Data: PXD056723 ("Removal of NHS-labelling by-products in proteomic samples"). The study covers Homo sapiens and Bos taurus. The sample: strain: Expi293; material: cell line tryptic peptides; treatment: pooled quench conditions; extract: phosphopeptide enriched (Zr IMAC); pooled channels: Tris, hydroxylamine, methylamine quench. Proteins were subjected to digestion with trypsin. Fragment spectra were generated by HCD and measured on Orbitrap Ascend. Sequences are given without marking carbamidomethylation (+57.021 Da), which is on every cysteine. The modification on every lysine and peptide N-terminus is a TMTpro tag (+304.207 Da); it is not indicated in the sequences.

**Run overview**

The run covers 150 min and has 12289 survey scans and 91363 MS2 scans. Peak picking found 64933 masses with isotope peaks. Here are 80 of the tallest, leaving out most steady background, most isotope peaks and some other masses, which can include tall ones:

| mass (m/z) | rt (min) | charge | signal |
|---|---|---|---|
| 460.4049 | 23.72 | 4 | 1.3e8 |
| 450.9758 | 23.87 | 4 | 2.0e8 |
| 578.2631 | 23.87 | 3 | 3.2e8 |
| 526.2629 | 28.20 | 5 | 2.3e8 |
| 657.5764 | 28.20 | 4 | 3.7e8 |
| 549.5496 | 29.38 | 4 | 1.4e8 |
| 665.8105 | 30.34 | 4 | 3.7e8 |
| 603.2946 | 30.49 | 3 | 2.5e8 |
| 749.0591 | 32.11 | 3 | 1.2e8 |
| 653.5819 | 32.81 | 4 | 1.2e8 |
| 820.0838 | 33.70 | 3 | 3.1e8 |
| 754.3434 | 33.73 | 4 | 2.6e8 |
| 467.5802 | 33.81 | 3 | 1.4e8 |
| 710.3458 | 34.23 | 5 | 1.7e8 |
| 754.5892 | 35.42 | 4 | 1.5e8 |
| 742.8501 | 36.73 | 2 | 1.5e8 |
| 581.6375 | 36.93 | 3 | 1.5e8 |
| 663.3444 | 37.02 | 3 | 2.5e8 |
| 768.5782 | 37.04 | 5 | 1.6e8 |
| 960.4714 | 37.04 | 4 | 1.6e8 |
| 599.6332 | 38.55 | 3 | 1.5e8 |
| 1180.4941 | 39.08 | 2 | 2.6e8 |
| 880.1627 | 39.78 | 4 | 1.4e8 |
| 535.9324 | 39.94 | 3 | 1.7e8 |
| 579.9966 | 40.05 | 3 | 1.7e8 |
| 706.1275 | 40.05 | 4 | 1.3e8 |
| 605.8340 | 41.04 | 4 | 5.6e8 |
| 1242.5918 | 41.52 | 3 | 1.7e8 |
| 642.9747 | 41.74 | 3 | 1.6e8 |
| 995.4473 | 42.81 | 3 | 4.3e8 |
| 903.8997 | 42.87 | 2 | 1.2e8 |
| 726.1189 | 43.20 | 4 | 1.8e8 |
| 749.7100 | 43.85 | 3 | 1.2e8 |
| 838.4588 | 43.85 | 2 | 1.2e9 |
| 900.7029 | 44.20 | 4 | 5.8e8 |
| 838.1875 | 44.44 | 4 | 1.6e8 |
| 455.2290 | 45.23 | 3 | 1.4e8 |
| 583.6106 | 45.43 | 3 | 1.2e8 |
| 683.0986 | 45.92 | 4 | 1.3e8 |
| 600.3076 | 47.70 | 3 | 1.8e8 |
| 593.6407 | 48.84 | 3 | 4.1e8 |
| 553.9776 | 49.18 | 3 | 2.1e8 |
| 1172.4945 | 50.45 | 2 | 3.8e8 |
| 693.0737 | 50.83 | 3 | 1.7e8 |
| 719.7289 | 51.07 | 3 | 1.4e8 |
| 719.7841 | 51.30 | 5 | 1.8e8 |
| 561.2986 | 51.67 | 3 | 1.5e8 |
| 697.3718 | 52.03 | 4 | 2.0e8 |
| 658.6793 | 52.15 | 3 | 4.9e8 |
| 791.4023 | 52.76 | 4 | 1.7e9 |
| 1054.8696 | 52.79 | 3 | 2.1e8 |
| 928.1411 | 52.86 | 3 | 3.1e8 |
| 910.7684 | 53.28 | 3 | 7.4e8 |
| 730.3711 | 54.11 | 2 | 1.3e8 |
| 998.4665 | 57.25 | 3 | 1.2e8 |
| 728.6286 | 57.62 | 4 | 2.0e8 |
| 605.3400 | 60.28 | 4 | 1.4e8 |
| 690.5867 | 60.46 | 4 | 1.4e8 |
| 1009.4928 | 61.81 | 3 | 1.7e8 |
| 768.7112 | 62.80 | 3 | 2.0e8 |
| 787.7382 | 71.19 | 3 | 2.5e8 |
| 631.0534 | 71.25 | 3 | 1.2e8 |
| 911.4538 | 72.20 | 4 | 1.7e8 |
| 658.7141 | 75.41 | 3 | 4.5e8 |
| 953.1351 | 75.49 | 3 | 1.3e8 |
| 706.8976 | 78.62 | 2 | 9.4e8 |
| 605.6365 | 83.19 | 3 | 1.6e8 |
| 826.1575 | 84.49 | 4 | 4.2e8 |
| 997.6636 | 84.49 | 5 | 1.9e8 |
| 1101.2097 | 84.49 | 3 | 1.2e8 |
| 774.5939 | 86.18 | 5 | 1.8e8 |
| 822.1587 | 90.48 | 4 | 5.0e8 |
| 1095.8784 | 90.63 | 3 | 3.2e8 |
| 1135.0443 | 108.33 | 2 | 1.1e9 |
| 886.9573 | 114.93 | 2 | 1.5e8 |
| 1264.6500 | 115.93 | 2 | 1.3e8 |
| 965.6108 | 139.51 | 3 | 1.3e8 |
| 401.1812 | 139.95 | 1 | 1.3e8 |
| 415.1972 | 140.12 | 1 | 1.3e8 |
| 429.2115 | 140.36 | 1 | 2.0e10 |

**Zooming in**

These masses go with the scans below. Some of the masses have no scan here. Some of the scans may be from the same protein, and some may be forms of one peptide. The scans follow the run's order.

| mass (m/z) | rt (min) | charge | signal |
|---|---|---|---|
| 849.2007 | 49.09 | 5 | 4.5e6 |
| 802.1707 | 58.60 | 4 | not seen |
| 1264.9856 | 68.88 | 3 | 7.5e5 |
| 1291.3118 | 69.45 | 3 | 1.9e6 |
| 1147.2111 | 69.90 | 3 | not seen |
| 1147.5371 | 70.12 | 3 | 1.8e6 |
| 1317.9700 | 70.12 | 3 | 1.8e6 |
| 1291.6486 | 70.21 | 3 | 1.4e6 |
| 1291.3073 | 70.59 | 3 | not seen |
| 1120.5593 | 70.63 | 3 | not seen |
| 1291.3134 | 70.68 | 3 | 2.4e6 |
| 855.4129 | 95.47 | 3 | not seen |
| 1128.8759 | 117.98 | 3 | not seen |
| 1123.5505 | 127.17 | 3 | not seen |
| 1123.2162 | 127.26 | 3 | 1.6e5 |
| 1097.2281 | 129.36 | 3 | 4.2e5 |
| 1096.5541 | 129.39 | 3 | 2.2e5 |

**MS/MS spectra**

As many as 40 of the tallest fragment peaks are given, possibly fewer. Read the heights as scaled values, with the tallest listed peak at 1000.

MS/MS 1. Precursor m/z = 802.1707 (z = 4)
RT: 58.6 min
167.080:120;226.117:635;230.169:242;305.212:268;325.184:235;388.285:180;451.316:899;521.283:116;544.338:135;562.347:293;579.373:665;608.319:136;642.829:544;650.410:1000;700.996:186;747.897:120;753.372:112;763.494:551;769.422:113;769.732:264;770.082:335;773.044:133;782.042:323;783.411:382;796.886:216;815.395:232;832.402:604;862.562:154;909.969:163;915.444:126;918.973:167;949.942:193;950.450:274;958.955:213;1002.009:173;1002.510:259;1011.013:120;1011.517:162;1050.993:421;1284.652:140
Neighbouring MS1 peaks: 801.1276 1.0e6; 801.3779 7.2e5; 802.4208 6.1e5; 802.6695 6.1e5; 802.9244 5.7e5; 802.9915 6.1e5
Hits: {"TDSQSVRHS(ph)PIAPSSPSPQVLAQK": "70%", "TDSQS(ph)VRHSPIAPSSPSPQVLAQK": "25%"}
The site of the modification is ambiguous.
From: Inner centromere protein (INCENP, Q9NQS7)
Peak identities, assuming the first:
  451.32 y1
  579.37 y2
  650.41 y3
  763.49 y4
  862.56 y5
  544.34 y7++
  521.28 b2
  608.32 b3
  796.89 b11++
  832.40 b12++
  782.04 b19+++
  562.35 y2-NH3
  1284.65 b9-H3PO4
  642.83 b9-H3PO4++
  747.90 b11-H3PO4++
  783.41 b12-H3PO4++
  915.44 b14-H2O++
  918.97 b15-H3PO4++
  958.96 b15-H2O++
  1011.01 b17-H3PO4++
  1050.99 b17-H2O++
  226.12 internal-PQ
  325.18 internal-PQV
  305.21 intact tag
  1011.52 b17-H3PO4++ isotope

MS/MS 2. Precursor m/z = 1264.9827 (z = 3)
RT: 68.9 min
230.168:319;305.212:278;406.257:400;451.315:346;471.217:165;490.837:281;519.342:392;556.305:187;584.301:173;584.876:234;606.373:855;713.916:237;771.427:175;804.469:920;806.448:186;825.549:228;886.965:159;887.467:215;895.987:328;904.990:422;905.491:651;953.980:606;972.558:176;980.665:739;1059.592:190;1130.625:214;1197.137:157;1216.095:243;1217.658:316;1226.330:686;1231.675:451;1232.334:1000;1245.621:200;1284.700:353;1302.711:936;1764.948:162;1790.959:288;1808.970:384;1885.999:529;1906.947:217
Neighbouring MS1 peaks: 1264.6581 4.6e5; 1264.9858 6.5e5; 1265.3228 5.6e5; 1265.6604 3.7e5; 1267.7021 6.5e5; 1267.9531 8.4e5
Hits: {"TLSPTPASATAPTSQGIPTS(ph)DEESTPKK at M+1": "65%", "TLSPTPASATAPTSQGIPT(ph)SDEESTPKK at M+1": "20%", "TLSPTPASATAPTSQGIPTSDEEST(ph)PKK at M+1": "10%"}
The site of the modification is ambiguous.
From: Inner centromere protein (INCENP, Q9NQS7)
Peak identities, assuming the first:
  451.32 y1
  980.67 y3
  490.84 y3++
  584.88 y5++
  713.92 y7++
  771.43 y8++
  1906.95 y11
  953.98 y11++
  1245.62 y17++
  406.26 b1
  519.34 b2
  606.37 b3
  804.47 b5
  972.56 b7
  1059.59 b8
  1130.63 b9
  1231.68 b10
  1302.71 b11
  1886.00 b17
  1808.97 y11-H3PO4
  904.99 y11-H3PO4++
  1284.70 b11-H2O
  471.22 internal-PTSQG
  584.30 internal-PTSQGI
  305.21 intact tag
  905.49 y11-H3PO4++ isotope

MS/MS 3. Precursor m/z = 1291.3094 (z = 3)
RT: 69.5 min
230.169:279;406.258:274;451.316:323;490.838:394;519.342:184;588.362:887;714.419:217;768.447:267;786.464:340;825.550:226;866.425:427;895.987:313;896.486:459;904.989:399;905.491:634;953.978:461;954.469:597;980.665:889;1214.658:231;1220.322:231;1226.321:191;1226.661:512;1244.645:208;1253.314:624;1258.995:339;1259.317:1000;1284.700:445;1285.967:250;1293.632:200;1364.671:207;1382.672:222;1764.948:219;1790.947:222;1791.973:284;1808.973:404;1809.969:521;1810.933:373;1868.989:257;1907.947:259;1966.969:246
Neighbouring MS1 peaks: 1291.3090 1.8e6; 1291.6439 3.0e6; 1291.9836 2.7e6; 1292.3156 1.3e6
Hits: {"TLS(ph)PTPASATAPTSQGIPTSDEEST(ph)PKK": "40%", "TLS(ph)PTPASATAPTSQGIPTSDEES(ph)TPKK": "20%", "TLS(ph)PTPASATAPTSQGIPTS(ph)DEESTPKK": "20%", "TLS(ph)PTPASATAPTSQGIPT(ph)SDEESTPKK": "5%"}
The site of the modification is ambiguous.
From: Inner centromere protein (INCENP, Q9NQS7)
Peak identities, assuming the first:
  451.32 y1
  980.67 y3
  490.84 y3++
  953.98 y11++
  406.26 b1
  519.34 b2
  1382.67 b11
  1808.97 y11-H3PO4
  904.99 y11-H3PO4++
  588.36 b3-H3PO4
  786.46 b5-H3PO4
  866.43 b5-H2O
  1293.63 b10-H2O
  1284.70 b11-H3PO4
  1364.67 b11-H2O
  905.49 y11-H3PO4++ isotope
  1809.97 y11-H3PO4 isotope

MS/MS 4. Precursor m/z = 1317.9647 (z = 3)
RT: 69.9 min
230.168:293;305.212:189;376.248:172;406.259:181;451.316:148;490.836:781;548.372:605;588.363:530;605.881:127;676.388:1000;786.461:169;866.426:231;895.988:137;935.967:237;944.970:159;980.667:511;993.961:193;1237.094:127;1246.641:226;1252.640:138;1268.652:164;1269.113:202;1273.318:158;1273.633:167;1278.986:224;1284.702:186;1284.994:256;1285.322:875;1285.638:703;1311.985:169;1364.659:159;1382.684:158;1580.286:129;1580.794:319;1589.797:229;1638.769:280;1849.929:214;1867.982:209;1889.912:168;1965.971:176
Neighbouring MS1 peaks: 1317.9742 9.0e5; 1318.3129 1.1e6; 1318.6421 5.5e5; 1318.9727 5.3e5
Hits: {"TLS(ph)PTPASATAPTSQGIPTS(ph)DEEST(ph)PKK": "55%", "TLS(ph)PTPASATAPTSQGIPT(ph)SDEEST(ph)PKK": "15%", "TLS(ph)PTPASATAPTSQGIPTS(ph)DEES(ph)TPKK": "10%", "another sequence or form": "20%"}
The site of the modification is ambiguous.
From: Inner centromere protein (INCENP, Q9NQS7), if the peptide is right
Peak identities, assuming the first:
  451.32 y1
  980.67 y3
  490.84 y3++
  993.96 y11++
  1237.09 y16++
  406.26 b1
  1382.68 b11
  1580.79 b13
  1965.97 b17
  944.97 y11-H3PO4++
  588.36 b3-H3PO4
  786.46 b5-H3PO4
  866.43 b5-H2O
  1284.70 b11-H3PO4
  1364.66 b11-H2O
  1867.98 b17-H3PO4
  1285.32 precursor-H3PO4+++
  1311.99 precursor-H2O+++
  305.21 intact tag

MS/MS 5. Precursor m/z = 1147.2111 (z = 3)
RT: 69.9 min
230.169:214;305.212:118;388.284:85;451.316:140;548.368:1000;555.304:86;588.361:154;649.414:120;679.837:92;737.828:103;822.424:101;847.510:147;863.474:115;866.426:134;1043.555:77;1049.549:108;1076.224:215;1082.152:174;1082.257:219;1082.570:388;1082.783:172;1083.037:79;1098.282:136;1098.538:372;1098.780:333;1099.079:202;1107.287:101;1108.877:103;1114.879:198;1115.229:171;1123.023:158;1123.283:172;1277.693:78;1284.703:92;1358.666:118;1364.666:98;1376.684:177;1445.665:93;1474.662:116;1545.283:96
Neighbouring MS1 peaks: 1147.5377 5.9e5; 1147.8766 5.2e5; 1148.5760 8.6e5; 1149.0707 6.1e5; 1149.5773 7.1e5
Hits: {"TLS(ph)PTPASATAPTSQGIPTSDEES(ph)TPK": "40%", "TLS(ph)PTPASATAPTSQGIPTS(ph)DEESTPK": "10%", "another sequence or form": "50%"}
The site of the modification is ambiguous.
From: Inner centromere protein (INCENP, Q9NQS7), if the peptide is right
Peak identities, assuming the first:
  451.32 y1
  548.37 y2
  649.41 y3
  1474.66 y10
  737.83 y10++
  1376.68 y10-H3PO4
  588.36 b3-H3PO4
  866.43 b5-H2O
  1284.70 b11-H3PO4
  1364.67 b11-H2O
  305.21 intact tag

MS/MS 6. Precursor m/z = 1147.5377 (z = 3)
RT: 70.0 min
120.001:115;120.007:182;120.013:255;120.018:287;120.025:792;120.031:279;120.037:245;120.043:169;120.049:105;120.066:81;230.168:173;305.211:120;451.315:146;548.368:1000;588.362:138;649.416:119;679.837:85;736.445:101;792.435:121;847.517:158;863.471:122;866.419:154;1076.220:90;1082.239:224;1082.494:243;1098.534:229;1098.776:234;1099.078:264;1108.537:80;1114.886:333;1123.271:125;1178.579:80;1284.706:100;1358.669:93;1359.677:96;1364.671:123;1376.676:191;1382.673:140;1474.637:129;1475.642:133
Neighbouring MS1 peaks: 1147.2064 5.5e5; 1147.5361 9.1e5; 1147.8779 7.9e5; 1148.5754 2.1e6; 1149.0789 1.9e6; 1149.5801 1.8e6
Hits: {"TLS(ph)PTPASATAPTSQGIPTS(ph)DEESTPK at M+1": "75%", "another sequence or form": "25%"}
From: Inner centromere protein (INCENP, Q9NQS7), if the peptide is right
Peak identities:
  451.32 y1
  548.37 y2
  649.42 y3
  736.45 y4
  1474.64 y10
  1382.67 b11
  1178.58 y8-H3PO4
  1376.68 y10-H3PO4
  588.36 b3-H3PO4
  866.42 b5-H2O
  1284.71 b11-H3PO4
  1364.67 b11-H2O
  305.21 intact tag
  1475.64 y10 isotope

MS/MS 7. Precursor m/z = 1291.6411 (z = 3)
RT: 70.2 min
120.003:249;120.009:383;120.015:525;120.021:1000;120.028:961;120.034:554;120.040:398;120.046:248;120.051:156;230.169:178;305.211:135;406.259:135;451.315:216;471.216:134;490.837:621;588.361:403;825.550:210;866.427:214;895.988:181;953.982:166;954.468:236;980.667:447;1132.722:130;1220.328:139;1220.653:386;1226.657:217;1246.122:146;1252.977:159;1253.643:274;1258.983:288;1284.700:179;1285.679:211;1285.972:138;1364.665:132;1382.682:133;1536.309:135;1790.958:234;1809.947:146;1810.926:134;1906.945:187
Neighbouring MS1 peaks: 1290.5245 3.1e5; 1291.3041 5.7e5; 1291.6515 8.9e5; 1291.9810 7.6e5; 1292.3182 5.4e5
Hits: {"TLS(ph)PTPASATAPTSQGIPTSDEEST(ph)PKK at M+1": "50%", "TLS(ph)PTPASATAPTSQGIPTS(ph)DEESTPKK at M+1": "20%", "TLS(ph)PTPASATAPTSQGIPTSDEES(ph)TPKK at M+1": "15%", "another sequence or form": "15%"}
The site of the modification is ambiguous.
From: Inner centromere protein (INCENP, Q9NQS7), if the peptide is right
Peak identities, assuming the first:
  451.32 y1
  980.67 y3
  490.84 y3++
  1906.95 y11
  953.98 y11++
  406.26 b1
  1382.68 b11
  588.36 b3-H3PO4
  866.43 b5-H2O
  1284.70 b11-H3PO4
  1364.67 b11-H2O
  471.22 internal-PTSQG
  305.21 intact tag

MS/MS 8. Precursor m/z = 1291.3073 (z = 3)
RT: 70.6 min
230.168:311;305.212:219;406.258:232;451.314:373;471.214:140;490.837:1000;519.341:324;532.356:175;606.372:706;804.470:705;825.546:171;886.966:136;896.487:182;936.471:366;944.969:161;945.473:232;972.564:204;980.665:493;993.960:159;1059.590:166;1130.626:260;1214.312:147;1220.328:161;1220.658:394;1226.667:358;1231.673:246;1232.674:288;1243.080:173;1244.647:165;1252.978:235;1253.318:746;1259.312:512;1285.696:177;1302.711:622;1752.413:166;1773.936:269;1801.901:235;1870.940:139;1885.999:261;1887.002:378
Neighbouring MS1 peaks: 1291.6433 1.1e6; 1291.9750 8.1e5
Hits: {"TLSPTPASATAPTSQGIPTS(ph)DEEST(ph)PKK": "45%", "TLSPTPASATAPTSQGIPTSDEES(ph)T(ph)PKK": "25%", "TLSPTPASATAPTSQGIPT(ph)SDEEST(ph)PKK": "15%", "TLSPTPASATAPTSQGIPTS(ph)DEES(ph)TPKK": "5%", "another sequence or form": "10%"}
The site of the modification is ambiguous.
From: Inner centromere protein (INCENP, Q9NQS7)
Peak identities, assuming the first:
  451.31 y1
  980.67 y3
  490.84 y3++
  993.96 y11++
  406.26 b1
  519.34 b2
  606.37 b3
  804.47 b5
  972.56 b7
  1059.59 b8
  1130.63 b9
  1231.67 b10
  1302.71 b11
  1886.00 b17
  532.36 y4-H3PO4++
  944.97 y11-H3PO4++
  471.21 internal-PTSQG
  305.21 intact tag
  945.47 y11-H3PO4++ isotope
  1232.67 b10 isotope
  1887.00 b17 isotope

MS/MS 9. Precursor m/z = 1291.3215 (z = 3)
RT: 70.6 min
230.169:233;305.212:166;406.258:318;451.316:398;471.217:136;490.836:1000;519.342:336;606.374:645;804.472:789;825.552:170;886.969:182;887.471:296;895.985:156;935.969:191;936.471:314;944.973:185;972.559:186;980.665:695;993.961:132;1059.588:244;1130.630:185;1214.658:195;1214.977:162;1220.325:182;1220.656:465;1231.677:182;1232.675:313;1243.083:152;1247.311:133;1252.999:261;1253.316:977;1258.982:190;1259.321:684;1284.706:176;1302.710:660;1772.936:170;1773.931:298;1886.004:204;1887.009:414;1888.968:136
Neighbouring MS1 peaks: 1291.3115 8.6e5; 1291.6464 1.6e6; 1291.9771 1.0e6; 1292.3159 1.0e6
Hits: {"TLSPTPASATAPTSQGIPTS(ph)DEEST(ph)PKK": "40%", "TLSPTPASATAPTSQGIPTSDEES(ph)T(ph)PKK": "15%", "TLSPTPASATAPTSQGIPT(ph)SDEEST(ph)PKK": "10%", "TLSPTPASATAPTSQGIPTS(ph)DEES(ph)TPKK": "10%", "another sequence or form": "25%"}
The site of the modification is ambiguous.
From: Inner centromere protein (INCENP, Q9NQS7), if the peptide is right
Peak identities, assuming the first:
  451.32 y1
  980.67 y3
  490.84 y3++
  993.96 y11++
  406.26 b1
  519.34 b2
  606.37 b3
  804.47 b5
  972.56 b7
  1059.59 b8
  1130.63 b9
  1231.68 b10
  1302.71 b11
  1772.94 b16
  1886.00 b17
  944.97 y11-H3PO4++
  1284.71 b11-H2O
  471.22 internal-PTSQG
  305.21 intact tag
  1773.93 b16 isotope
  1887.01 b17 isotope

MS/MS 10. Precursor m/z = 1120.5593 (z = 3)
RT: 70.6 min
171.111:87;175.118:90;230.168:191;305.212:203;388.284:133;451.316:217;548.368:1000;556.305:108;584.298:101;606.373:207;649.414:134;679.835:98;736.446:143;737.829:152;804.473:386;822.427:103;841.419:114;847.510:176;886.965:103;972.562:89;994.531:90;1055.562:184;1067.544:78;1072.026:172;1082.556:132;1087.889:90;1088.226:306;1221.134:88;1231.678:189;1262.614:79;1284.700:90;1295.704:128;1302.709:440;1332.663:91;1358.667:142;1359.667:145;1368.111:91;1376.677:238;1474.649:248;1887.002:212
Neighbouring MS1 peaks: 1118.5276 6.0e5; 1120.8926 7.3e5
Hits: {"TLSPTPASATAPTSQGIPTS(ph)DEESTPK": "70%", "TLSPTPASATAPTSQGIPT(ph)SDEESTPK": "20%"}
The site of the modification is ambiguous.
From: Inner centromere protein (INCENP, Q9NQS7)
Peak identities, assuming the first:
  451.32 y1
  548.37 y2
  649.41 y3
  736.45 y4
  994.53 y6
  1474.65 y10
  737.83 y10++
  606.37 b3
  804.47 b5
  972.56 b7
  1231.68 b10
  1302.71 b11
  1376.68 y10-H3PO4
  1284.70 b11-H2O
  1087.89 precursor-H3PO4+++
  171.11 internal-GI
  584.30 internal-PTSQGI
  305.21 intact tag
  1088.23 precursor-H3PO4+++ isotope

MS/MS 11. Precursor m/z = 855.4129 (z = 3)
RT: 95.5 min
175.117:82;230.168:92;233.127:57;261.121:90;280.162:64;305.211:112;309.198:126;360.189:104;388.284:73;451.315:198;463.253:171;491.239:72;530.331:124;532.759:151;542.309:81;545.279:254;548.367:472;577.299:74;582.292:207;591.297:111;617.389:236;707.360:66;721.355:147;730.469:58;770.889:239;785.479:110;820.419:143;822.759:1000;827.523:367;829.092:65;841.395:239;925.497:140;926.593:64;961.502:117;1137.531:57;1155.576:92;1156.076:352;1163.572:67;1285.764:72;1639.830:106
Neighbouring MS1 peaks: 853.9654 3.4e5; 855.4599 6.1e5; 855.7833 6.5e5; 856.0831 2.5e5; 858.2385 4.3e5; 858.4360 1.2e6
Hits: {"IAQVS(ph)PGPRDSPAFPDSPWR": "60%", "another sequence or form": "40%"}
From: Inner centromere protein (INCENP, Q9NQS7), if the peptide is right
Peak identities:
  175.12 y1
  545.28 y4
  841.40 y15++
  617.39 b3
  785.48 b5-H3PO4
  961.50 b16-H3PO4++
  822.76 precursor-H3PO4+++

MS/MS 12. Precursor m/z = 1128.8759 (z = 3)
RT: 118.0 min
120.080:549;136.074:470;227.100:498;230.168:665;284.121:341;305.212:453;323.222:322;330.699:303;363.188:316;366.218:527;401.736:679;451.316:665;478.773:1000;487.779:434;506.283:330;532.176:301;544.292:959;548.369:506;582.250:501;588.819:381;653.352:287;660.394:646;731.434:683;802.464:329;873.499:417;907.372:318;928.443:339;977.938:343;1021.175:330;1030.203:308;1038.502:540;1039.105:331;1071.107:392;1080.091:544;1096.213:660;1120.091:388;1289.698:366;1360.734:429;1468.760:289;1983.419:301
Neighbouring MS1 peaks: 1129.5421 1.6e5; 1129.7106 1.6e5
Hits: {"AAAAAAAATMALAAPSS(ph)PTPES(ph)PTM(ox)LTK at M+1": "20%", "AAAAAAAATMALAAPSS(ph)PTPESPTM(ox)LT(ph)K at M+1": "20%", "AAAAAAAATMALAAPSSPT(ph)PESPTM(ox)LT(ph)K at M+1": "10%", "AAAAAAAATMALAAPSSPT(ph)PES(ph)PTM(ox)LTK at M+1": "10%", "another sequence or form": "40%"}
The site of the modification is ambiguous.
From: Inner centromere protein (INCENP, Q9NQS7), if the peptide is right
Peak identities, assuming the first:
  451.32 y1
  660.39 b5
  731.43 b6
  802.46 b7
  873.50 b8
  1289.70 b12
  1360.73 b13
  653.35 y9-H3PO4++
  305.21 intact tag

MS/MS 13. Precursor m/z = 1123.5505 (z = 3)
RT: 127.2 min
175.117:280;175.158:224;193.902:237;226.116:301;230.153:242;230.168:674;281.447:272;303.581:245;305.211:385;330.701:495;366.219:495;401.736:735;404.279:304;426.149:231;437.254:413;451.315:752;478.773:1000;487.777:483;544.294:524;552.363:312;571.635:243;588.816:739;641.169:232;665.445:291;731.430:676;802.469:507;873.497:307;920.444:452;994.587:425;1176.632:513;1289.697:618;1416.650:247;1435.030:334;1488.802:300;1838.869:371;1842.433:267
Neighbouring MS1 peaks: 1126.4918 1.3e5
Hits: {"AAAAAAAATMALAAPSS(ph)PTPES(ph)PTMLTK at M+1": "40%", "AAAAAAAATMALAAPSSPT(ph)PES(ph)PTMLTK at M+1": "15%", "AAAAAAAATMALAAPS(ph)SPTPES(ph)PTMLTK at M+1": "10%", "AAAAAAAATMALAAPSS(ph)PT(ph)PESPTMLTK at M+1": "10%", "another sequence or form": "25%"}
The site of the modification is ambiguous.
From: Inner centromere protein (INCENP, Q9NQS7), if the peptide is right
Peak identities, assuming the first:
  451.32 y1
  552.36 y2
  665.45 y3
  994.59 y6
  731.43 b6
  802.47 b7
  873.50 b8
  1176.63 b11
  1289.70 b12
  1838.87 y14-H3PO4
  1416.65 y25-H2O++
  305.21 intact tag

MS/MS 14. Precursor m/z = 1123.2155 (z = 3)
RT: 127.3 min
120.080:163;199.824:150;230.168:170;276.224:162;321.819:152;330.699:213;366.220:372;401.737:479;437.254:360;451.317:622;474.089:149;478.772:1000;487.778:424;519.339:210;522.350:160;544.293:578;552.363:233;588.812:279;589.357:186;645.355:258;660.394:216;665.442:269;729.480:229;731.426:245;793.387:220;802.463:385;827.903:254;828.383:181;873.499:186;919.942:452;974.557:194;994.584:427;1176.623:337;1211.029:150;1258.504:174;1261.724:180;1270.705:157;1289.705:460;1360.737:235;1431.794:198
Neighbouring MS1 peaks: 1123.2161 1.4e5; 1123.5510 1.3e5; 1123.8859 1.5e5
Hits: {"AAAAAAAATMALAAPSS(ph)PTPES(ph)PTMLTK": "65%", "AAAAAAAATMALAAPSS(ph)PT(ph)PESPTMLTK": "15%", "AAAAAAAATMALAAPS(ph)SPTPES(ph)PTMLTK": "10%"}
The site of the modification is ambiguous.
From: Inner centromere protein (INCENP, Q9NQS7)
Peak identities, assuming the first:
  451.32 y1
  552.36 y2
  665.44 y3
  994.58 y6
  793.39 y11++
  589.36 b4
  660.39 b5
  731.43 b6
  802.46 b7
  873.50 b8
  974.56 b9
  1176.62 b11
  1289.71 b12
  1360.74 b13
  1431.79 b14
  645.36 y9-H3PO4++
  827.90 y12-H3PO4++
  919.94 y14-H3PO4++

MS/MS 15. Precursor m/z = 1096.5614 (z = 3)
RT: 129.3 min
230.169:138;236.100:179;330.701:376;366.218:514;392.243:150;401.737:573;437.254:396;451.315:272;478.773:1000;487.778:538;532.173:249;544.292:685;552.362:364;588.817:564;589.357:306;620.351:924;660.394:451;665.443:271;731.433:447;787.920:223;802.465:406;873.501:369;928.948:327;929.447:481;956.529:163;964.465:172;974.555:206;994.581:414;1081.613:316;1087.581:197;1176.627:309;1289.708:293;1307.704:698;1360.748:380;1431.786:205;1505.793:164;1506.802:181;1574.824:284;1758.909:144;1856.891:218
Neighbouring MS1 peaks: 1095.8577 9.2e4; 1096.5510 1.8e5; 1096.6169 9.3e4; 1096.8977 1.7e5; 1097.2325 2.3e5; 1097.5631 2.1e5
Hits: {"AAAAAAAATMALAAPSS(ph)PTPESPTMLTK": "85%", "AAAAAAAATMALAAPSSPT(ph)PESPTMLTK": "15%"}
The site of the modification is ambiguous.
From: Inner centromere protein (INCENP, Q9NQS7)
Peak identities, assuming the first:
  451.32 y1
  552.36 y2
  665.44 y3
  994.58 y6
  1081.61 y7
  1307.70 y9
  1505.79 y11
  1856.89 y14
  928.95 y14++
  964.47 y15++
  589.36 b4
  660.39 b5
  731.43 b6
  802.47 b7
  873.50 b8
  974.56 b9
  1176.63 b11
  1289.71 b12
  1360.75 b13
  1431.79 b14
  1574.82 y12-H3PO4
  787.92 y12-H3PO4++
  1758.91 y14-H3PO4
  956.53 b9-H2O
  1087.58 b10-H2O
  929.45 y14++ isotope
  1506.80 y11 isotope

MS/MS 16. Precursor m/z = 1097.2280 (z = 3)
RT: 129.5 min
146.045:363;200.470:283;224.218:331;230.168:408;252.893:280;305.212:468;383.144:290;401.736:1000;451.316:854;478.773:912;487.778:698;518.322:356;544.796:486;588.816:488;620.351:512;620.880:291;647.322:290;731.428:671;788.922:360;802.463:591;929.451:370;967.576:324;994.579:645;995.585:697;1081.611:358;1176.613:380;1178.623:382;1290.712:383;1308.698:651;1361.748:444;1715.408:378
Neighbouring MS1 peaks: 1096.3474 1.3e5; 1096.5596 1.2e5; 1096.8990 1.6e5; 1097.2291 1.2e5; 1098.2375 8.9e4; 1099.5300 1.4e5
Hits: {"AAAAAAAATMALAAPSS(ph)PTPESPTMLTK at M+2": "35%", "AAAAAAAATMALAAPSSPT(ph)PESPTMLTK at M+2": "10%", "AAAAAAAATMALAAPS(ph)SPTPESPTMLTK at M+2": "10%", "another sequence or form": "45%"}
The site of the modification is ambiguous.
From: Inner centromere protein (INCENP, Q9NQS7), if the peptide is right
Peak identities, assuming the first:
  451.32 y1
  994.58 y6
  1081.61 y7
  518.32 b3
  731.43 b6
  802.46 b7
  1176.61 b11
  305.21 intact tag
  995.59 y6 isotope

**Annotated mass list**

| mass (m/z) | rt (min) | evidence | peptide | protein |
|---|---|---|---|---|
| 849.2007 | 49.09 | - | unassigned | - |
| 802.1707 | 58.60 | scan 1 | TDSQSVRHS(ph)PIAPSSPSPQVLAQK (site uncertain) | INCENP |
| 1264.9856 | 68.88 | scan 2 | TLSPTPASATAPTSQGIPTS(ph)DEESTPKK at M+1 (site uncertain) | INCENP |
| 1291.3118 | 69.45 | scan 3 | TLS(ph)PTPASATAPTSQGIPTSDEEST(ph)PKK (site uncertain) | INCENP |
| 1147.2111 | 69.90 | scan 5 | TLS(ph)PTPASATAPTSQGIPTSDEES(ph)TPK (only a guess) | INCENP, if the peptide is right |
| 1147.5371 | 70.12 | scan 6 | TLS(ph)PTPASATAPTSQGIPTS(ph)DEESTPK at M+1 (uncertain) | INCENP, if the peptide is right |
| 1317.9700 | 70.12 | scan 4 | TLS(ph)PTPASATAPTSQGIPTS(ph)DEEST(ph)PKK (uncertain) | INCENP, if the peptide is right |
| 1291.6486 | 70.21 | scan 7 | TLS(ph)PTPASATAPTSQGIPTSDEEST(ph)PKK at M+1 (uncertain) | INCENP, if the peptide is right |
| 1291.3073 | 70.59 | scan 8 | TLSPTPASATAPTSQGIPTS(ph)DEEST(ph)PKK (site uncertain) | INCENP |
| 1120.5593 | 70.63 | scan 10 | TLSPTPASATAPTSQGIPTS(ph)DEESTPK (site uncertain) | INCENP |
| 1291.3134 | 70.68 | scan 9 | TLSPTPASATAPTSQGIPTS(ph)DEEST(ph)PKK (only a guess) | INCENP, if the peptide is right |
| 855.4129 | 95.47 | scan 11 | IAQVS(ph)PGPRDSPAFPDSPWR (uncertain) | INCENP, if the peptide is right |
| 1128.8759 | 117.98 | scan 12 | AAAAAAAATMALAAPSS(ph)PTPES(ph)PTM(ox)LTK at M+1 (only a guess) | INCENP, if the peptide is right |
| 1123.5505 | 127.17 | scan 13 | AAAAAAAATMALAAPSS(ph)PTPES(ph)PTMLTK at M+1 (only a guess) | INCENP, if the peptide is right |
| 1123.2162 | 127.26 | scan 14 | AAAAAAAATMALAAPSS(ph)PTPES(ph)PTMLTK (site uncertain) | INCENP |
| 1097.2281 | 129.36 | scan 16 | AAAAAAAATMALAAPSS(ph)PTPESPTMLTK at M+2 (only a guess) | INCENP, if the peptide is right |
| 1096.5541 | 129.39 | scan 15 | AAAAAAAATMALAAPSS(ph)PTPESPTMLTK (site uncertain) | INCENP |

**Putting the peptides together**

- Scans 1, 2, 3, 8, 10, 14 and 15: 4 peptides of Inner centromere protein (INCENP, Q9NQS7). These scans cover residues 127-154, 195-222 and 298-321 of its 918 residues. Scans 4, 5, 6, 7, 9, 11, 12, 13 and 16 may belong here too.